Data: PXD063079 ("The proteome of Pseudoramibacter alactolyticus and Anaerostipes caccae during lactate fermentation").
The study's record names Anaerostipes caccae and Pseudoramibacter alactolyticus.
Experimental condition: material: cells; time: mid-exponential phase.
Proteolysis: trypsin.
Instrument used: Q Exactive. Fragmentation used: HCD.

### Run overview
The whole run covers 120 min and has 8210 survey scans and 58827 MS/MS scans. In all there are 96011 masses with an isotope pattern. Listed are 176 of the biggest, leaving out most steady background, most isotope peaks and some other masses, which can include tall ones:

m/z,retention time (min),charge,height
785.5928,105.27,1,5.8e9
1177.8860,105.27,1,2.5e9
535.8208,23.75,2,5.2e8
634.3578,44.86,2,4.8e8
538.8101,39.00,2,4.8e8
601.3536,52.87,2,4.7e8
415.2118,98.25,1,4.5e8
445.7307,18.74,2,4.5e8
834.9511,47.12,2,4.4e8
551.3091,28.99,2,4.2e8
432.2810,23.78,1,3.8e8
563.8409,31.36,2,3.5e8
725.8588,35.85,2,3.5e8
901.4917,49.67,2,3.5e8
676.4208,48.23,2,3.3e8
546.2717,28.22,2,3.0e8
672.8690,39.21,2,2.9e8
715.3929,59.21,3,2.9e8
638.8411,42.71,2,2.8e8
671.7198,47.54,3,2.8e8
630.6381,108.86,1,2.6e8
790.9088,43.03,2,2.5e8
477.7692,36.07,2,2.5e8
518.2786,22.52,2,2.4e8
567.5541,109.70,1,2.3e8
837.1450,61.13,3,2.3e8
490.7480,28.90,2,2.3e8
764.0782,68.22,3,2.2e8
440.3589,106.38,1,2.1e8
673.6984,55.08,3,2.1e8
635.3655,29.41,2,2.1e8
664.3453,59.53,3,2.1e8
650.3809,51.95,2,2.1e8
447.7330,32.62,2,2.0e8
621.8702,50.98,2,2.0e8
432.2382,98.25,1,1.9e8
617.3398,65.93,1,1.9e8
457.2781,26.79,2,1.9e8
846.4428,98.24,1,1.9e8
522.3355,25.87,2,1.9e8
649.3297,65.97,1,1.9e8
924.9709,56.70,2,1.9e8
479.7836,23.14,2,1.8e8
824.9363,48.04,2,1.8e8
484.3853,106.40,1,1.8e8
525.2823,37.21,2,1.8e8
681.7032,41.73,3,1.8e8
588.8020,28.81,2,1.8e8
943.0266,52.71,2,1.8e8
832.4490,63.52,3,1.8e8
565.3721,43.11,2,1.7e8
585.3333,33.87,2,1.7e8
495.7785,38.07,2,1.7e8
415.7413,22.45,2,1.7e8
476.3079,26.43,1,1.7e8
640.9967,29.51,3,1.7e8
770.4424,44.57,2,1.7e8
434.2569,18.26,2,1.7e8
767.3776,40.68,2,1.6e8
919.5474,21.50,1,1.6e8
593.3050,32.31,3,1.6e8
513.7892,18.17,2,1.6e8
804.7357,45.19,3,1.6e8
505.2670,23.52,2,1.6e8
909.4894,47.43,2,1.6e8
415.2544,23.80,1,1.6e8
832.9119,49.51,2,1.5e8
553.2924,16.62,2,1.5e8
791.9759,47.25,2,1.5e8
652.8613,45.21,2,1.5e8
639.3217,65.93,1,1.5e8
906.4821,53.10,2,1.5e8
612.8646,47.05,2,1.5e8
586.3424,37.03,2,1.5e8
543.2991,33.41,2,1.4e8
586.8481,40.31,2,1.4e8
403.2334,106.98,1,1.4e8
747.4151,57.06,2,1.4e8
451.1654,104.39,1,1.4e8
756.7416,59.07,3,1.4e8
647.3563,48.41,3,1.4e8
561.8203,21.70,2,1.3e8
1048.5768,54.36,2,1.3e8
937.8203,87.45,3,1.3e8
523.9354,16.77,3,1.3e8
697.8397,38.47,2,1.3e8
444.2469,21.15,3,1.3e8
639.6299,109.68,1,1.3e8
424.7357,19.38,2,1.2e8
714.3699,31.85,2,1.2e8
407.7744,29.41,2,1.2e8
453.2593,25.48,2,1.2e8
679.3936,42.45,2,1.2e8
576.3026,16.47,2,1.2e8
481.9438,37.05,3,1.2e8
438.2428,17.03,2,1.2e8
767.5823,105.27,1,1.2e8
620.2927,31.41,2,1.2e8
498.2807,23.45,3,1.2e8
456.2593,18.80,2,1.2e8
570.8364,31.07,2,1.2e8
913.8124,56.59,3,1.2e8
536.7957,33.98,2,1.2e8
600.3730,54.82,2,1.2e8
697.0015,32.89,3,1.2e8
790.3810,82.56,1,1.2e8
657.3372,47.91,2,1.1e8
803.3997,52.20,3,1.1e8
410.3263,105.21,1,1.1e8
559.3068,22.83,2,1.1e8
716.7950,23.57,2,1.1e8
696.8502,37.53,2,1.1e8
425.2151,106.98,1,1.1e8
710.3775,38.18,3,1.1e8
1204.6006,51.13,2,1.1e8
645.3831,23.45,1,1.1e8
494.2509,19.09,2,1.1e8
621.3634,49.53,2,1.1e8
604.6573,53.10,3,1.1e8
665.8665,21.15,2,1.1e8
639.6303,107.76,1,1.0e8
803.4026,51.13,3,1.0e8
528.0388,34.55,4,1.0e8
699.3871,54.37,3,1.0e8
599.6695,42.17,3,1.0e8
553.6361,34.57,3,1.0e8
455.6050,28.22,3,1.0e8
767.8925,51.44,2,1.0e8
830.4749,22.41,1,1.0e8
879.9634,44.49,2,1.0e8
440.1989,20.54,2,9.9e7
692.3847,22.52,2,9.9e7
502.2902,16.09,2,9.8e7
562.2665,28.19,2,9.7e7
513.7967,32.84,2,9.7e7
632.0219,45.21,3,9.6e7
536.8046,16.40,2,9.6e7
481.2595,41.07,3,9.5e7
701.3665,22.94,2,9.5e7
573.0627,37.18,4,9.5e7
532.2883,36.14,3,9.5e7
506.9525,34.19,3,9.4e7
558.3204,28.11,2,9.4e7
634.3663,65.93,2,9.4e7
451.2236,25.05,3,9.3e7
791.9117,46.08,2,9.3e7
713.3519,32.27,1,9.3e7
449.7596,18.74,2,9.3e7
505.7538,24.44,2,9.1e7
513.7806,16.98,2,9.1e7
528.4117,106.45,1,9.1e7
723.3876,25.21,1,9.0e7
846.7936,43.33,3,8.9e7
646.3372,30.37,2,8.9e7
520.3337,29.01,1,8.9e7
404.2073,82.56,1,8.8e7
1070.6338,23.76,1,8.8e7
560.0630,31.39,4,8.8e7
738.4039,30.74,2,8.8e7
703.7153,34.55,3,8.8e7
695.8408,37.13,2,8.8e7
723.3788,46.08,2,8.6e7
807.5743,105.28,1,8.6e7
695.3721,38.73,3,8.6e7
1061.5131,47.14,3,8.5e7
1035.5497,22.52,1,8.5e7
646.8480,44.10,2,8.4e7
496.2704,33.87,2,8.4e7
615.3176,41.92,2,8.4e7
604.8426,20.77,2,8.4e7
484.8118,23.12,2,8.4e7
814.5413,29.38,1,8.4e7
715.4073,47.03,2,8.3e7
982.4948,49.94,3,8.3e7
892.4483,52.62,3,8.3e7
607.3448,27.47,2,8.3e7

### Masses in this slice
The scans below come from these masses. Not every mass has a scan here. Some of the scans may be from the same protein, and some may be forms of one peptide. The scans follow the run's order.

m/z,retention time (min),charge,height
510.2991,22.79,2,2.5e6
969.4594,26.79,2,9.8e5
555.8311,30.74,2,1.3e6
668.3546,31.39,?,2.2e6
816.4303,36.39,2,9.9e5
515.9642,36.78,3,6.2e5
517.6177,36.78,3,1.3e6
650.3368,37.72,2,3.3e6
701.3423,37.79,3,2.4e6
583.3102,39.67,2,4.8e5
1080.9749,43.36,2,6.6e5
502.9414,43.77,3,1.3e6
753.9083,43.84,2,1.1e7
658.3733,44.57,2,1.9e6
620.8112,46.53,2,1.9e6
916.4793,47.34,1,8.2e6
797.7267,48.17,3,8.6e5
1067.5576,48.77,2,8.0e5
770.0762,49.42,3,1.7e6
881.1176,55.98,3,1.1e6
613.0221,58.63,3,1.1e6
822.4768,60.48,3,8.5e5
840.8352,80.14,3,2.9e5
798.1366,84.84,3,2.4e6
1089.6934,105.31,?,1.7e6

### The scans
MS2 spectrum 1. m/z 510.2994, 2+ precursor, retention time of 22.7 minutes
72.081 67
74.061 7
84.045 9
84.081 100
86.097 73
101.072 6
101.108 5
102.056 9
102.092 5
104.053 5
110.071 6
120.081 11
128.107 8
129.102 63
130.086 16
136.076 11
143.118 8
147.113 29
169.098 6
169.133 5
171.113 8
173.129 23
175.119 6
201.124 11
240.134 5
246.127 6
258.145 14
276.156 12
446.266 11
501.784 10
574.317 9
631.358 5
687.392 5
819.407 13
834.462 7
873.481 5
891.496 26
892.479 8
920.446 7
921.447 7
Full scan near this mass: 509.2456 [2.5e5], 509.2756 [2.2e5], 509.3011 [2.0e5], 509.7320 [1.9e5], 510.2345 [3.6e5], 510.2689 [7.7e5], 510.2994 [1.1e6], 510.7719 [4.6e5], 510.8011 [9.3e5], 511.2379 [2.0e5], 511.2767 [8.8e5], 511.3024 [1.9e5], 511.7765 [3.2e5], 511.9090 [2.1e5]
Top candidate: KGFIQGLEK
Chance of being right: 99%
From: ABC transporter substrate binding protein (ANACAC_01854, B0ME60, Anaerostipes caccae)
What each peak is: 84.05 = Imm-E-H2O, 84.08 = Imm-K-NH3, 86.10 = Imm-L/I, 101.07 = Imm-Q, 101.11 = a1, 102.06 = Imm-E, 120.08 = Imm-F, 129.10 = y1-H2O, 130.09 = y1-NH3, 147.11 = y1, 169.10 = b2-NH3, 258.15 = y2-H2O, 276.16 = y2, 446.27 = y4, 501.78 = precursor-NH3++, 574.32 = y5, 631.36 = b6, 687.39 = y6, 834.46 = y7, 873.48 = b8, 891.50 = y8

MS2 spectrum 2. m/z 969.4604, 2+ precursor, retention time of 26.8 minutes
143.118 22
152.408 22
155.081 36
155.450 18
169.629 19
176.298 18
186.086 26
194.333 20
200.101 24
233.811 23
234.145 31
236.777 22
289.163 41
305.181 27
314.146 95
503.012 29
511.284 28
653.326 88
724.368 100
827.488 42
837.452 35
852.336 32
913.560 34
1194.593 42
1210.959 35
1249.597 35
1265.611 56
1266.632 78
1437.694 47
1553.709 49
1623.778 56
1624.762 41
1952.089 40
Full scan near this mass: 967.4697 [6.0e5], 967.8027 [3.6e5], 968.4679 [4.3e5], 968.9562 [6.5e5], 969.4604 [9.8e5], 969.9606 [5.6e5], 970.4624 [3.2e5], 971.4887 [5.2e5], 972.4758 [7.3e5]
Top candidate: NAQADTAADNQIASNFASK selected as M+1
Chance of being right: 99%
From: ABC transporter substrate binding protein (ANACAC_01854, B0ME60, Anaerostipes caccae)
What each peak is: 186.09 = b2, 200.10 = internal AQ, 234.15 = y2, 305.18 = y3, 314.15 = b3, 653.33 = y6, 724.37 = y7, 837.45 = y8, 1265.61 = y12, 1437.69 = y14

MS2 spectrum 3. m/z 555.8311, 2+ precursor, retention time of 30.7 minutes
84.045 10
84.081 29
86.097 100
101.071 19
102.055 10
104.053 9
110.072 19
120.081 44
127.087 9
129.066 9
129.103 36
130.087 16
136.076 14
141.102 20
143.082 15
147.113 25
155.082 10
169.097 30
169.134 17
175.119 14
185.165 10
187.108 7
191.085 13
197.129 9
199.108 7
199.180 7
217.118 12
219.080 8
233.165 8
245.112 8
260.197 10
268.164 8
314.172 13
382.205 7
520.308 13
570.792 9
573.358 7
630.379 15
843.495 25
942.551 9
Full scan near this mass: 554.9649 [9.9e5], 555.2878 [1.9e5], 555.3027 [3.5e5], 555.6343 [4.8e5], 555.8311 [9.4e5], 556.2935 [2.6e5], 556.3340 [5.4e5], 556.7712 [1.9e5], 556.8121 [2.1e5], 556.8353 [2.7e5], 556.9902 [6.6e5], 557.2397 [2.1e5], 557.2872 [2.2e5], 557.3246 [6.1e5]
Top candidate: APVNVGDVVIK
Chance of being right: 99%
From: DUF1667 domain-containing protein (ANACAC_02733, B0MGL5, Anaerostipes caccae)
What each peak is: 84.08 = Imm-K-NH3, 86.10 = Imm-L/I, 129.10 = y1-H2O, 130.09 = y1-NH3, 141.10 = a2, 147.11 = y1, 169.10 = b2, 169.13 = internal PV-CO, 197.13 = internal PV, 260.20 = y2, 268.16 = b3, 314.17 = internal DVV, 382.21 = b4, 520.31 = y10++, 573.36 = y5, 630.38 = y6, 843.50 = y8, 942.55 = y9

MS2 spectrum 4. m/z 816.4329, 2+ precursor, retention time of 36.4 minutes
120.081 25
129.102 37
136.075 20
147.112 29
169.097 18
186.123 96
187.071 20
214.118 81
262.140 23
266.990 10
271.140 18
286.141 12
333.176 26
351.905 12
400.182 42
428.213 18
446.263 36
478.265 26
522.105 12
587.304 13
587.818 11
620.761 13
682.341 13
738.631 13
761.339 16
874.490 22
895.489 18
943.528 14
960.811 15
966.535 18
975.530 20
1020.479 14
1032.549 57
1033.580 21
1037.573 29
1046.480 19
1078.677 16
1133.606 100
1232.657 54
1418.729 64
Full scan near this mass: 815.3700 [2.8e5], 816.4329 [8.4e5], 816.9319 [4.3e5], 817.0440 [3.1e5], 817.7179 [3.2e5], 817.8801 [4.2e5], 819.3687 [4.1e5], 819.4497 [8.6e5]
Top candidate: NVGEVTGTSDLILADK
Chance of being right: 99%
From: ABC transporter substrate binding protein (ANACAC_01854, B0ME60, Anaerostipes caccae)
What each peak is: 129.10 = y1-H2O, 147.11 = y1, 186.12 = a2, 187.07 = internal GE, 214.12 = b2, 262.14 = y2, 271.14 = b3, 286.14 = internal VGE, 333.18 = y3, 400.18 = b4, 446.26 = y4, 874.49 = y8, 975.53 = y9, 1032.55 = y10, 1133.61 = y11, 1232.66 = y12, 1418.73 = y14

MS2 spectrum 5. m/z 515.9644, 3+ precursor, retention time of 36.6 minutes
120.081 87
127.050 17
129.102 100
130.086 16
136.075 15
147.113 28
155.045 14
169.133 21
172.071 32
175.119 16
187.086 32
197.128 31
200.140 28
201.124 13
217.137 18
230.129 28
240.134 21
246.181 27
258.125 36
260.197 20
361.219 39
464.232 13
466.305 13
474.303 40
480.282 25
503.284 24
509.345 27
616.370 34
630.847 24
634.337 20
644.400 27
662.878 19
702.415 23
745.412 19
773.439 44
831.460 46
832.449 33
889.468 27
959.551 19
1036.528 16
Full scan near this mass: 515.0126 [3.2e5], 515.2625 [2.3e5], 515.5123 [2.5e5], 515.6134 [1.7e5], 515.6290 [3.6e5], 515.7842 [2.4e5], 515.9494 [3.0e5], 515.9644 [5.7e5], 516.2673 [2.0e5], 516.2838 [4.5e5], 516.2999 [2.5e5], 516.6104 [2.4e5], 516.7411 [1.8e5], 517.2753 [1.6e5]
Top candidate: AKIPVFGSEIEQVK selected as M+1
Chance of being right: 99%
From: ABC transporter substrate binding protein (ANACAC_01854, B0ME60, Anaerostipes caccae)
What each peak is: 120.08 = Imm-F, 129.10 = y1-H2O, 130.09 = y1-NH3, 147.11 = y1, 197.13 = b4-NH3++, 200.14 = b2, 246.18 = y2, 503.28 = y4, 509.35 = b5, 616.37 = y5, 745.41 = y6, 832.45 = y7, 889.47 = y8, 1036.53 = y9

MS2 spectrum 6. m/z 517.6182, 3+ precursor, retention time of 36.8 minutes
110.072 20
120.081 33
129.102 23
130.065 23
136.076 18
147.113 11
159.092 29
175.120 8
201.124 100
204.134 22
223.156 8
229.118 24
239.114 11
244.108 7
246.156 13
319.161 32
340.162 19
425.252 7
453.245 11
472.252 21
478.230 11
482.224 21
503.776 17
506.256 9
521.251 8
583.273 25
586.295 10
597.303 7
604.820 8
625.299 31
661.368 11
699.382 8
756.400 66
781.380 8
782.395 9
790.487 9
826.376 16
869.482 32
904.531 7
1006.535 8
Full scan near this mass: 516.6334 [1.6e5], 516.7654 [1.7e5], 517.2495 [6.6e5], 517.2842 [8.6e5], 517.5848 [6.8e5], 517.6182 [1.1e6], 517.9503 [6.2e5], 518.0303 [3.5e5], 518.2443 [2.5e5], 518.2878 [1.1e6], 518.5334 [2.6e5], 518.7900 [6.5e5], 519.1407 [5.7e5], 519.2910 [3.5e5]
Top candidate: DLITTHIGLNPEAR selected as M+1
Chance of being right: 99%
From: CoA transferase (ANACAC_03475, B0MIM0, Anaerostipes caccae)
What each peak is: 110.07 = Imm-H, 175.12 = y1, 201.12 = a2, 229.12 = b2, 239.11 = internal TH, 246.16 = y2, 340.16 = internal TTH, 453.25 = internal ITTH, 472.25 = y4, 503.78 = y9++, 586.30 = y5, 604.82 = y11++, 661.37 = y12++, 699.38 = y6, 756.40 = y7, 869.48 = y8, 1006.54 = y9

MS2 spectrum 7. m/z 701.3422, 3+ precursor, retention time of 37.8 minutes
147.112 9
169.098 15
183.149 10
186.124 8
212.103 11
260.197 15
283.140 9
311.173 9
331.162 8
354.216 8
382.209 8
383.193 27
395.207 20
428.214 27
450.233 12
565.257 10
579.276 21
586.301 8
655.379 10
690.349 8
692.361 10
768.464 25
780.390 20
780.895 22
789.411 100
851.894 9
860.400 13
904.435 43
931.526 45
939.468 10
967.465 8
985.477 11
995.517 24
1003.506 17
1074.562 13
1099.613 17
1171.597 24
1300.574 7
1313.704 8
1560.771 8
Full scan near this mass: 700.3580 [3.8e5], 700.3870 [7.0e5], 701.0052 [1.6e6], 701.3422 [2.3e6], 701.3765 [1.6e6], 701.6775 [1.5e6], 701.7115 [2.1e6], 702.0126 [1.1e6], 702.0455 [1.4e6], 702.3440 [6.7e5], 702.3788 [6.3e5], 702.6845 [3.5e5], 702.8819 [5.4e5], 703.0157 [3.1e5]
Top candidate: APNVC(cam)PVC(cam)AHPQAYFEIK selected as M+1
Chance of being right: 90%
From: Rubrerythrin (HMP0721_1894, E6MIQ9, Pseudoramibacter alactolyticus)
What each peak is: 147.11 = y1, 169.10 = b2, 260.20 = y2, 283.14 = b3, 354.22 = a4, 382.21 = b4, 780.39 = y13++, 780.90 = y13++ 13C, 851.89 = y14-NH3++, 860.40 = y14++, 995.52 = y8

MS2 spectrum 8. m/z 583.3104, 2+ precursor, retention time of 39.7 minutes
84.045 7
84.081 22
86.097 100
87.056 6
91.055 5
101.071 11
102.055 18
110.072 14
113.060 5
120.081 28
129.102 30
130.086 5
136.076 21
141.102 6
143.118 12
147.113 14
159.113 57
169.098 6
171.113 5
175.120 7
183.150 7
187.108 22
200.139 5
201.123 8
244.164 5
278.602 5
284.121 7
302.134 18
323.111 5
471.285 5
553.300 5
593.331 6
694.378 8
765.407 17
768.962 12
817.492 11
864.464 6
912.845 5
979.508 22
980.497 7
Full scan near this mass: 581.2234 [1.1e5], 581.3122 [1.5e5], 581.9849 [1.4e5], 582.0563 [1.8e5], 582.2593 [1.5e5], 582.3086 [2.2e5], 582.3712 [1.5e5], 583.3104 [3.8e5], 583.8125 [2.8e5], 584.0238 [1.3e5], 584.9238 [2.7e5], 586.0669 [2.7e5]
Top candidate: SVDVATELGFK
Chance of being right: 99%
From: Iron dependent repressor DNA binding domain protein (ANACAC_00536, B0MAG1, Anaerostipes caccae)
What each peak is: 84.05 = Imm-E-H2O, 84.08 = Imm-K-NH3, 86.10 = Imm-L/I, 102.06 = Imm-E, 120.08 = Imm-F, 129.10 = y1-H2O, 130.09 = y1-NH3, 143.12 = internal VA-CO, 147.11 = y1, 159.11 = a2, 169.10 = b2-H2O, 171.11 = internal VA, 187.11 = b2, 284.12 = b3-H2O, 302.13 = b3, 593.33 = y5, 694.38 = y6, 765.41 = y7, 979.51 = y9

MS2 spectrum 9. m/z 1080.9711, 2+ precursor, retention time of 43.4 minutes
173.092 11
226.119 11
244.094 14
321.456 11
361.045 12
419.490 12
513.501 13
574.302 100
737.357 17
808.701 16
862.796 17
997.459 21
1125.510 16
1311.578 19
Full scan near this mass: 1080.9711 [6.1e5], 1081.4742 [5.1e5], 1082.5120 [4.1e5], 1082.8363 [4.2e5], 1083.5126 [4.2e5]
Top candidate: TAAGGEAYEWQEMYPQMAK
Chance of being right: 90%
From: Rubrerythrin (HMP0721_1894, E6MIQ9, Pseudoramibacter alactolyticus)
What each peak is: 173.09 = b2, 226.12 = b3-H2O, 244.09 = internal GGE, 574.30 = y5, 737.36 = y6, 997.46 = y8, 1125.51 = y9, 1311.58 = y10

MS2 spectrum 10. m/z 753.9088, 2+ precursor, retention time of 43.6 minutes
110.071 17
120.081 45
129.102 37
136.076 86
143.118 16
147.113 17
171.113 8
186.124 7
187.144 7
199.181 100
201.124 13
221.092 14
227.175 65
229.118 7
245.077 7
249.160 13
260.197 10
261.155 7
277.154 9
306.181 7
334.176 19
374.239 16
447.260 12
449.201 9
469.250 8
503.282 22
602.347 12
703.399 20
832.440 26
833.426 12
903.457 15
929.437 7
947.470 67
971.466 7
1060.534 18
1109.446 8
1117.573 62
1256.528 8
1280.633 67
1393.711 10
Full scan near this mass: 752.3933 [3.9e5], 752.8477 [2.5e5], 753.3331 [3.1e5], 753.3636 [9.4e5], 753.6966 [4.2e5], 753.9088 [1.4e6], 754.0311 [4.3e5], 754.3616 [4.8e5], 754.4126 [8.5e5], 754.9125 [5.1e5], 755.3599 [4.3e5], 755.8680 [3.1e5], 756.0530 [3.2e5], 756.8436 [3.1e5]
Top candidate: ILYGIDETVENLK
Chance of being right: 99%
From: Rubrerythrin (HMP0721_1894, E6MIQ9, Pseudoramibacter alactolyticus)
What each peak is: 129.10 = y1-H2O, 136.08 = Imm-Y, 143.12 = internal GI-CO, 147.11 = y1, 171.11 = internal GI, 199.18 = a2, 201.12 = internal TV, 221.09 = internal YG, 227.18 = b2, 229.12 = internal ID, 245.08 = internal DE, 249.16 = internal LY-CO, 260.20 = y2, 277.15 = internal LY, 334.18 = internal LYG, 374.24 = y3, 447.26 = b4, 449.20 = internal YGID, 503.28 = y4, 602.35 = y5, 703.40 = y6, 832.44 = y7, 947.47 = y8, 1117.57 = y10, 1280.63 = y11, 1393.71 = y12

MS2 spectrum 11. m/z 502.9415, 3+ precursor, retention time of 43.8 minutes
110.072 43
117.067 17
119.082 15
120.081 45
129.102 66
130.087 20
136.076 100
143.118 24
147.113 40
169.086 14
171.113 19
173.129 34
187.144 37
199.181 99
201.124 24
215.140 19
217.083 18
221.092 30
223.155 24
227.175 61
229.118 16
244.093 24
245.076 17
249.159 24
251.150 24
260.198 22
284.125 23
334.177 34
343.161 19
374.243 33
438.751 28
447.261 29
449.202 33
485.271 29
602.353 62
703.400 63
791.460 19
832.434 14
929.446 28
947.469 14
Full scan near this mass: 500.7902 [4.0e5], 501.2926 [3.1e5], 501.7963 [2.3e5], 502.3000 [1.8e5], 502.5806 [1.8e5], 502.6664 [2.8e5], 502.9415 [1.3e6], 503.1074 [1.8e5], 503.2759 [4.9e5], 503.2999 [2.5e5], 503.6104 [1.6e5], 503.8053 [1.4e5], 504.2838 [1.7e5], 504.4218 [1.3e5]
Same neutral mass as scan 10, at another charge and at about the same time. Shared peaks include that scan's b4, y1, y2, y3, y5, y6, y7 and y8.
Top candidate: ILYGIDETVENLK
Chance of being right: 99%
From: Rubrerythrin (HMP0721_1894, E6MIQ9, Pseudoramibacter alactolyticus)
What each peak is: 129.10 = y1-H2O, 130.09 = y1-NH3, 136.08 = Imm-Y, 143.12 = internal GI-CO, 147.11 = y1, 171.11 = internal GI, 173.13 = internal TV-CO, 199.18 = a2, 201.12 = internal TV, 217.08 = internal DE-CO, 221.09 = internal YG, 227.18 = b2, 229.12 = internal ID, 244.09 = internal EN, 245.08 = internal DE, 260.20 = y2, 334.18 = internal LYG, 343.16 = internal VEN, 374.24 = y3, 447.26 = b4, 449.20 = internal YGID, 485.27 = y4-H2O, 602.35 = y5, 703.40 = y6, 832.43 = y7, 929.45 = y8-H2O, 947.47 = y8

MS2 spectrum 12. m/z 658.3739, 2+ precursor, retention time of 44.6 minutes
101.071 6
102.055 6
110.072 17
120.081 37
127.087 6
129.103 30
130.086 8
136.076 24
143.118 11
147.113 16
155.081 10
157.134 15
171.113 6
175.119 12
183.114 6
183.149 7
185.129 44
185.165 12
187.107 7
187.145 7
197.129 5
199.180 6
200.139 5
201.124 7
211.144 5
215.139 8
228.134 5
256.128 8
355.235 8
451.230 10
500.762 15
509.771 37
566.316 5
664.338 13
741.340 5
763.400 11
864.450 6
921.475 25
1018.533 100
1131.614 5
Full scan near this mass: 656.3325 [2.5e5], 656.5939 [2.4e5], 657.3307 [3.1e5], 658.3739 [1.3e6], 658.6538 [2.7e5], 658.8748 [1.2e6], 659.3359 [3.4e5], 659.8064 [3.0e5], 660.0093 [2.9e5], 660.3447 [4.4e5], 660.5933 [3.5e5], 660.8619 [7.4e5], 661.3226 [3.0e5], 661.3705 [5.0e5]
Top candidate: IAIPGTVNVFER
Chance of being right: 99%
From: tRNA pseudouridine synthase A (truA, B0MCV2, Anaerostipes caccae)
What each peak is: 102.06 = Imm-E, 120.08 = Imm-F, 127.09 = internal PG-CO, 155.08 = internal PG, 157.13 = a2, 175.12 = y1, 183.11 = internal TV-H2O, 183.15 = internal IP-CO, 185.13 = b2, 201.12 = internal TV, 211.14 = internal IP, 256.13 = internal PGT, 451.23 = y3, 500.76 = y9-H2O++, 509.77 = y9++, 566.32 = y10++, 664.34 = y5, 763.40 = y6, 864.45 = y7, 921.48 = y8, 1018.53 = y9, 1131.61 = y10

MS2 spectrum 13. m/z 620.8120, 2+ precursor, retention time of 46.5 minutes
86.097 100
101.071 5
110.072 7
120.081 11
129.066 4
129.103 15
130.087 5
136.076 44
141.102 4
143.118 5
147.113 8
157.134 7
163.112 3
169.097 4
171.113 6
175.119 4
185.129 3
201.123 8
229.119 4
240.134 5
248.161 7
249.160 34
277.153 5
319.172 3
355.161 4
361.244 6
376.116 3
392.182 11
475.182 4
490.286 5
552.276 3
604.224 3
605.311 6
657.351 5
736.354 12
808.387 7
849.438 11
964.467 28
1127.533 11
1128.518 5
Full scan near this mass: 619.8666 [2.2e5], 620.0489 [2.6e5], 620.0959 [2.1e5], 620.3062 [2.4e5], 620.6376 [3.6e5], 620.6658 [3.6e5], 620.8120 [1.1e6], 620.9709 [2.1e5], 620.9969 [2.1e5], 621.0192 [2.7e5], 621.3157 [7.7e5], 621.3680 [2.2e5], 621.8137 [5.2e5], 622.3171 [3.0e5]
Top candidate: IYDIMDELTK
Chance of being right: 99%
From: DUF1667 domain-containing protein (ANACAC_02733, B0MGL5, Anaerostipes caccae)
What each peak is: 86.10 = Imm-L/I, 129.10 = y1-H2O, 130.09 = y1-NH3, 136.08 = Imm-Y, 147.11 = y1, 201.12 = internal DI-CO, 229.12 = internal DI, 248.16 = y2, 249.16 = a2, 277.15 = b2, 361.24 = y3, 376.12 = internal MDE, 392.18 = b3, 475.18 = internal DIMD, 490.29 = y4, 605.31 = y5, 736.35 = y6, 849.44 = y7, 964.47 = y8, 1127.53 = y9

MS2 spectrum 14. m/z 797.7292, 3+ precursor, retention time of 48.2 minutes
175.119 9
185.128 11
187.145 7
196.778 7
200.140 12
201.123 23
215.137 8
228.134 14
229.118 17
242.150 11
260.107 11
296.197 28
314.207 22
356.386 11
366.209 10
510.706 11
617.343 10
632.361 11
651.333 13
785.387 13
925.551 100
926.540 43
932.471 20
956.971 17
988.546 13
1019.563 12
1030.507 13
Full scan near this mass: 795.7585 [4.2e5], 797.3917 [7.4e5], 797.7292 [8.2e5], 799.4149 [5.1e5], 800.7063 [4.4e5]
Top candidate: not identified

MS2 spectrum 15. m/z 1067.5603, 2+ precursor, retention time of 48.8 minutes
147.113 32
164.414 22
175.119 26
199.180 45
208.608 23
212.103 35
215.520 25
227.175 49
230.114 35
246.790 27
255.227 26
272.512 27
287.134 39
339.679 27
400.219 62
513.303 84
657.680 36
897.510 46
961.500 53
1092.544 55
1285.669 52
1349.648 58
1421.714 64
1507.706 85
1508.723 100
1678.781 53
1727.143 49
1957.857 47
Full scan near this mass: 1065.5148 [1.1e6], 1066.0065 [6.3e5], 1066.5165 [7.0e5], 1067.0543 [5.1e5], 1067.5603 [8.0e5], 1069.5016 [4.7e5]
Top candidate: IITQGISAAADMPM(ox)AADSLIK selected as M+1
Chance of being right: 85%
Other contenders: IITQGISAAADMP(ox)MAADSLIK selected as M+1, 5%
These differ only in where the modification sits.
From: ABC transporter substrate binding protein (ANACAC_01854, B0ME60, Anaerostipes caccae)
What each peak is for the leading candidate: 147.11 = y1, 199.18 = a2, 212.10 = internal SAA-H2O, 227.18 = b2, 230.11 = internal SAA, 287.13 = internal TQG, 400.22 = internal ITQG, 513.30 = b5, 961.50 = y9, 1092.54 = y10, 1349.65 = y13, 1507.71 = y15, 1508.72 = y15 13C

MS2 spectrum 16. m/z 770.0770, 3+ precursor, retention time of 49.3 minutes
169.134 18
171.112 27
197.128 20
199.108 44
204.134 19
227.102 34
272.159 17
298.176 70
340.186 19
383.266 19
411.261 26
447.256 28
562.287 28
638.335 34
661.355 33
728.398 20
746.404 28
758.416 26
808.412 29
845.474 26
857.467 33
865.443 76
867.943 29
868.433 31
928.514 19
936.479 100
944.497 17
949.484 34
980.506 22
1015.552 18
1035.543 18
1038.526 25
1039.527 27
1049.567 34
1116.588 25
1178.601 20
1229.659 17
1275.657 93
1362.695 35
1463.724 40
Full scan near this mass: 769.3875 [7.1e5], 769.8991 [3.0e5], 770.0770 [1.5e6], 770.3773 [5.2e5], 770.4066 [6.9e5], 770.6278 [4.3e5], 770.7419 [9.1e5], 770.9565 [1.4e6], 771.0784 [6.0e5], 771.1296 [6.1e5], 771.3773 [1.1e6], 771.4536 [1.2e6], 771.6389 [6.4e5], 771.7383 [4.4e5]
Top candidate: TPVIYTAVTSPELAGFVDKDGK
Chance of being right: 99%
From: ABC transporter substrate binding protein (ANACAC_01854, B0ME60, Anaerostipes caccae)
What each peak is: 169.13 = internal PV-CO, 171.11 = a2, 197.13 = internal PV, 199.11 = b2, 204.13 = y2, 227.10 = internal PE, 272.16 = internal TAV, 298.18 = b3, 340.19 = internal PEL, 383.27 = a4, 411.26 = b4, 447.26 = y4, 562.29 = y5, 638.34 = y12++, 661.36 = y6, 728.40 = b7-H2O, 746.40 = b7, 808.41 = y7, 845.47 = b8, 865.44 = y8, 867.94 = y17++, 928.51 = b9-H2O, 936.48 = y9, 949.48 = y18++, 1015.55 = b10-H2O, 1049.57 = y10, 1178.60 = y11, 1275.66 = y12, 1362.70 = y13, 1463.72 = y14

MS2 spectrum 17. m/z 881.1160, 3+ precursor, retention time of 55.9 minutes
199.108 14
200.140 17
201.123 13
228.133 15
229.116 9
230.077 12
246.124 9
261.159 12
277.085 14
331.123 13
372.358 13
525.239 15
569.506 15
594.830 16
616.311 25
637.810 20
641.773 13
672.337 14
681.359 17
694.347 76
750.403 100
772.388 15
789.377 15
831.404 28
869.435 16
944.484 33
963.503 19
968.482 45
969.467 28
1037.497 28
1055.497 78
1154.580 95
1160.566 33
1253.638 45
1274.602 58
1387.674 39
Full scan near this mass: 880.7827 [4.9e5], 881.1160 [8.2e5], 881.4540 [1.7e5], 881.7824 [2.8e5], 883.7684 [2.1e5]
Top candidate: KVDC(cam)ITNLTDNLVVSSMPTYLEK selected as M+1
Chance of being right: 90%
From: ABC transporter substrate binding protein (ANACAC_01854, B0ME60, Anaerostipes caccae)
What each peak is: 199.11 = internal PT, 200.14 = internal NL-CO, 228.13 = internal NL, 230.08 = internal DN, 331.12 = internal TDN, 616.31 = b5, 637.81 = b11++, 694.35 = b12++, 750.40 = y6, 831.40 = b7, 944.48 = b8, 968.48 = y8, 1037.50 = y9-H2O, 1055.50 = y9, 1154.58 = y10, 1160.57 = b10, 1253.64 = y11, 1274.60 = b11, 1387.67 = b12

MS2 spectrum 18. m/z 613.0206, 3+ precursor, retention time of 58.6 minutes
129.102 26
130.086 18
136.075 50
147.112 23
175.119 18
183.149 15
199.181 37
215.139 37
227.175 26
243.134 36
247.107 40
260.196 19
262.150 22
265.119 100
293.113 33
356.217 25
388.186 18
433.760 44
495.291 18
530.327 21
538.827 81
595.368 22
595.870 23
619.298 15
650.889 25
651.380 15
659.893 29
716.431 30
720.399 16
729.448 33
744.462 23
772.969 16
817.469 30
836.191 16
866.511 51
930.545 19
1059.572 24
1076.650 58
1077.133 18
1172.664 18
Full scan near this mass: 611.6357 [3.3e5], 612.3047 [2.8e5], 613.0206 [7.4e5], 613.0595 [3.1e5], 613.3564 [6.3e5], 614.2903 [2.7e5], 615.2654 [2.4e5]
Top candidate: EYLLELPLHADVALIK
Chance of being right: 99%
From: CoA transferase (ANACAC_03475, B0MIM0, Anaerostipes caccae)
What each peak is: 129.10 = y1-H2O, 130.09 = y1-NH3, 136.08 = Imm-Y, 147.11 = y1, 199.18 = internal LL-CO, 215.14 = internal LE-CO, 227.18 = internal LL, 243.13 = internal LE, 260.20 = y2, 265.12 = a2, 293.11 = b2, 356.22 = y7-H2O++, 388.19 = b3-H2O, 433.76 = y8++, 538.83 = y10++, 595.37 = y11++, 595.87 = y11++ 13C, 650.89 = y12-H2O++, 651.38 = y12-NH3++, 659.89 = y12++, 716.43 = y13++, 729.45 = y7, 772.97 = y14++, 866.51 = y8, 1076.65 = y10

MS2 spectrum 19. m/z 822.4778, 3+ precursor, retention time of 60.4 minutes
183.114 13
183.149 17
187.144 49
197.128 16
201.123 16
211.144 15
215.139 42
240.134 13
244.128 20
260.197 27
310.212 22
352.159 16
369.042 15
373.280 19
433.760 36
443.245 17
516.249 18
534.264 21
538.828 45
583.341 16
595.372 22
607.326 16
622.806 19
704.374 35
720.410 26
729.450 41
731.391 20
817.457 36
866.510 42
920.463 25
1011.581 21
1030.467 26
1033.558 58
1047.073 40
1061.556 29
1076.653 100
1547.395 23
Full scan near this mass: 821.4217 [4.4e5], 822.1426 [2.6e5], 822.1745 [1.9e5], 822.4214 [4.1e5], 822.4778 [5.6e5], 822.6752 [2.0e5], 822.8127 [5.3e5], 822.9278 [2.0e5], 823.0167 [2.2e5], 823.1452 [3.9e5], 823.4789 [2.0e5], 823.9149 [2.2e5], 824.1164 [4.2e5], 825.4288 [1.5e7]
Top candidate: LTIDGKEYLLELPLHADVALIK selected as M+1
Chance of being right: 90%
From: CoA transferase (ANACAC_03475, B0MIM0, Anaerostipes caccae)
What each peak is: 183.15 = internal LP-CO, 187.14 = y3++, 197.13 = b2-H2O, 211.14 = internal LP, 215.14 = b2, 260.20 = y2, 310.21 = b3-H2O, 373.28 = y3, 433.76 = y8++, 443.25 = b4, 534.26 = internal PLHAD, 538.83 = y10++, 595.37 = y11++, 729.45 = y7, 866.51 = y8, 920.46 = b8, 1011.58 = y18++, 1033.56 = b9, 1076.65 = y10

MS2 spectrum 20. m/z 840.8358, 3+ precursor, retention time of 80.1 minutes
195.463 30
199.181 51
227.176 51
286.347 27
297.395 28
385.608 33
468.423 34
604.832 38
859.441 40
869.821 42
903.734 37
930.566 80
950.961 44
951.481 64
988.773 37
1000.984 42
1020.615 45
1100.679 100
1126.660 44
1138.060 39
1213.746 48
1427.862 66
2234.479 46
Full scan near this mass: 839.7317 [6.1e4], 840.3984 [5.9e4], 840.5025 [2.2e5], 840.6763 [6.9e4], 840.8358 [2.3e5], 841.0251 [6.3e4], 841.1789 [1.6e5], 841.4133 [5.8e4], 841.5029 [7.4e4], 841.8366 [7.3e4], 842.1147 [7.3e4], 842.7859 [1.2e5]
Top candidate: APVNVGDVVIKDVLGLGVDIVATKK selected as M+1
Chance of being right: 60%
From: DUF1667 domain-containing protein (ANACAC_02733, B0MGL5, Anaerostipes caccae), if the peptide is right
What each peak is: 930.57 = y9, 1100.68 = y11, 1126.66 = y22++, 1213.75 = y12, 1427.86 = y14

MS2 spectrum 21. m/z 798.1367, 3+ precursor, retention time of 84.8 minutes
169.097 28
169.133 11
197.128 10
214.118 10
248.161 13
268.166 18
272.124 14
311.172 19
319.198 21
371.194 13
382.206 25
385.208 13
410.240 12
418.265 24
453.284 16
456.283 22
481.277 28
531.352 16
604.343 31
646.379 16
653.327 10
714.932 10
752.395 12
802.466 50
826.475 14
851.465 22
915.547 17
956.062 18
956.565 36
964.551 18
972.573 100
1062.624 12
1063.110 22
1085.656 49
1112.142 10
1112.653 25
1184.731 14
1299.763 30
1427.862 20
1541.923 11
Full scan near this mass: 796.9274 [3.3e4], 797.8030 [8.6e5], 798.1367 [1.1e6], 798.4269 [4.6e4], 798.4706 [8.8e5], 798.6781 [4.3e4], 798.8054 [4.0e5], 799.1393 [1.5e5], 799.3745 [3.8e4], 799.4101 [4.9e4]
Top candidate: APVNVGDVVIKDVLGLGVDIVATK selected as M+1
Chance of being right: 98%
From: DUF1667 domain-containing protein (ANACAC_02733, B0MGL5, Anaerostipes caccae)
What each peak is: 169.10 = b2, 169.13 = internal PV-CO, 197.13 = internal PV, 214.12 = internal VN, 248.16 = y2, 268.17 = b3, 272.12 = internal VGD, 311.17 = internal PVN, 319.20 = y3, 371.19 = internal VGDV, 382.21 = b4, 385.21 = internal DVLG, 410.24 = internal PVNV, 418.27 = y4, 453.28 = a5, 456.28 = internal VIKD, 481.28 = b5, 531.35 = y5, 604.34 = b12++, 646.38 = y6, 653.33 = b7, 752.40 = b8, 802.47 = y8, 851.47 = b9, 915.55 = y9, 956.06 = y19++, 956.57 = y19++ 13C, 964.55 = b10, 972.57 = y10, 1062.62 = y21++, 1085.66 = y11, 1112.14 = y22++, 1112.65 = y22++ 13C, 1184.73 = y12, 1299.76 = y13, 1427.86 = y14

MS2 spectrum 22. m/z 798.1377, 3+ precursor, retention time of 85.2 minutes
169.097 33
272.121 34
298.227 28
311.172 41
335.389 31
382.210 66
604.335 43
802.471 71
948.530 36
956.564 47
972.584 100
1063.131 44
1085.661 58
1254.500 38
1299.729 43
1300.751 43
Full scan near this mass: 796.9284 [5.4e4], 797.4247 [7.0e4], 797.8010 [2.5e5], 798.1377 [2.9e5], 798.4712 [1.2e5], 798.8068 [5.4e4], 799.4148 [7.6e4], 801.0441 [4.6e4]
Top candidate: APVNVGDVVIKDVLGLGVDIVATK selected as M+1
Chance of being right: 90%
From: DUF1667 domain-containing protein (ANACAC_02733, B0MGL5, Anaerostipes caccae)
What each peak is: 169.10 = b2, 311.17 = internal PVN, 382.21 = b4, 604.34 = b12++, 802.47 = y8, 972.58 = y10, 1085.66 = y11, 1299.73 = y13

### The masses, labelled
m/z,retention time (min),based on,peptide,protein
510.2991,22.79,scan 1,KGFIQGLEK,ABC transporter substrate binding protein (B0ME60)
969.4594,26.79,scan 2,NAQADTAADNQIASNFASK selected as M+1,ABC transporter substrate binding protein (B0ME60)
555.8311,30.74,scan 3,APVNVGDVVIK,DUF1667 domain-containing protein (B0MGL5)
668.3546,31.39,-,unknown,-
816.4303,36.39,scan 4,NVGEVTGTSDLILADK,ABC transporter substrate binding protein (B0ME60)
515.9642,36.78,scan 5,AKIPVFGSEIEQVK selected as M+1,ABC transporter substrate binding protein (B0ME60)
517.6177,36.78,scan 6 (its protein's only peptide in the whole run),DLITTHIGLNPEAR selected as M+1,CoA transferase (B0MIM0) (rests on one peptide)
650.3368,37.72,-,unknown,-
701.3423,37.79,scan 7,APNVC(cam)PVC(cam)AHPQAYFEIK selected as M+1,Rubrerythrin (E6MIQ9)
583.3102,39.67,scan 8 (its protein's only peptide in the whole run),SVDVATELGFK,Iron dependent repressor DNA binding domain protein (B0MAG1) (rests on one peptide)
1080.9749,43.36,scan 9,TAAGGEAYEWQEMYPQMAK,Rubrerythrin (E6MIQ9)
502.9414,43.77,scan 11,ILYGIDETVENLK,Rubrerythrin (E6MIQ9)
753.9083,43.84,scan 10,ILYGIDETVENLK,Rubrerythrin (E6MIQ9)
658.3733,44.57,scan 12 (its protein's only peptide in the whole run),IAIPGTVNVFER,truA (rests on one peptide)
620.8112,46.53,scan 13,IYDIMDELTK,DUF1667 domain-containing protein (B0MGL5)
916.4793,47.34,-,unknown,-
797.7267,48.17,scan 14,unknown,-
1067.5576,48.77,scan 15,IITQGISAAADMPM(ox)AADSLIK selected as M+1 (site uncertain),ABC transporter substrate binding protein (B0ME60)
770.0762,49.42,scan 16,TPVIYTAVTSPELAGFVDKDGK,ABC transporter substrate binding protein (B0ME60)
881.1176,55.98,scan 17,KVDC(cam)ITNLTDNLVVSSMPTYLEK selected as M+1,ABC transporter substrate binding protein (B0ME60)
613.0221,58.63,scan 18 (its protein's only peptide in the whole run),EYLLELPLHADVALIK,CoA transferase (B0MIM0) (rests on one peptide)
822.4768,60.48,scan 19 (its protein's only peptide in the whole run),LTIDGKEYLLELPLHADVALIK selected as M+1,CoA transferase (B0MIM0) (rests on one peptide)
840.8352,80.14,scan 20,APVNVGDVVIKDVLGLGVDIVATKK selected as M+1 (uncertain),"DUF1667 domain-containing protein (B0MGL5), if the peptide is right"
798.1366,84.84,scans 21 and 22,APVNVGDVVIKDVLGLGVDIVATK selected as M+1,DUF1667 domain-containing protein (B0MGL5)
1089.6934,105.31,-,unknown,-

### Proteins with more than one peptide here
- Scans 1, 2, 4, 5, 15, 16 and 17: 7 peptides of ABC transporter substrate binding protein (ANACAC_01854, B0ME60, Anaerostipes caccae). These scans cover residues 50-58, 73-91, 116-153, 197-240 and 244-257 of its 335 residues.
- Scans 3, 13, 21 and 22: 3 peptides of DUF1667 domain-containing protein (ANACAC_02733, B0MGL5, Anaerostipes caccae). These scans cover residues 75-84 and 89-112 of its 116 residues. Scan 20 may belong here too.
- Scans 6, 18 and 19: 3 peptides of CoA transferase (ANACAC_03475, B0MIM0, Anaerostipes caccae). These scans cover residues 67-80 and 129-150 of its 234 residues.
- Scans 7, 9, 10 and 11: 3 peptides of Rubrerythrin (HMP0721_1894, E6MIQ9, Pseudoramibacter alactolyticus). These scans cover residues 71-102 and 165-182 of its 186 residues.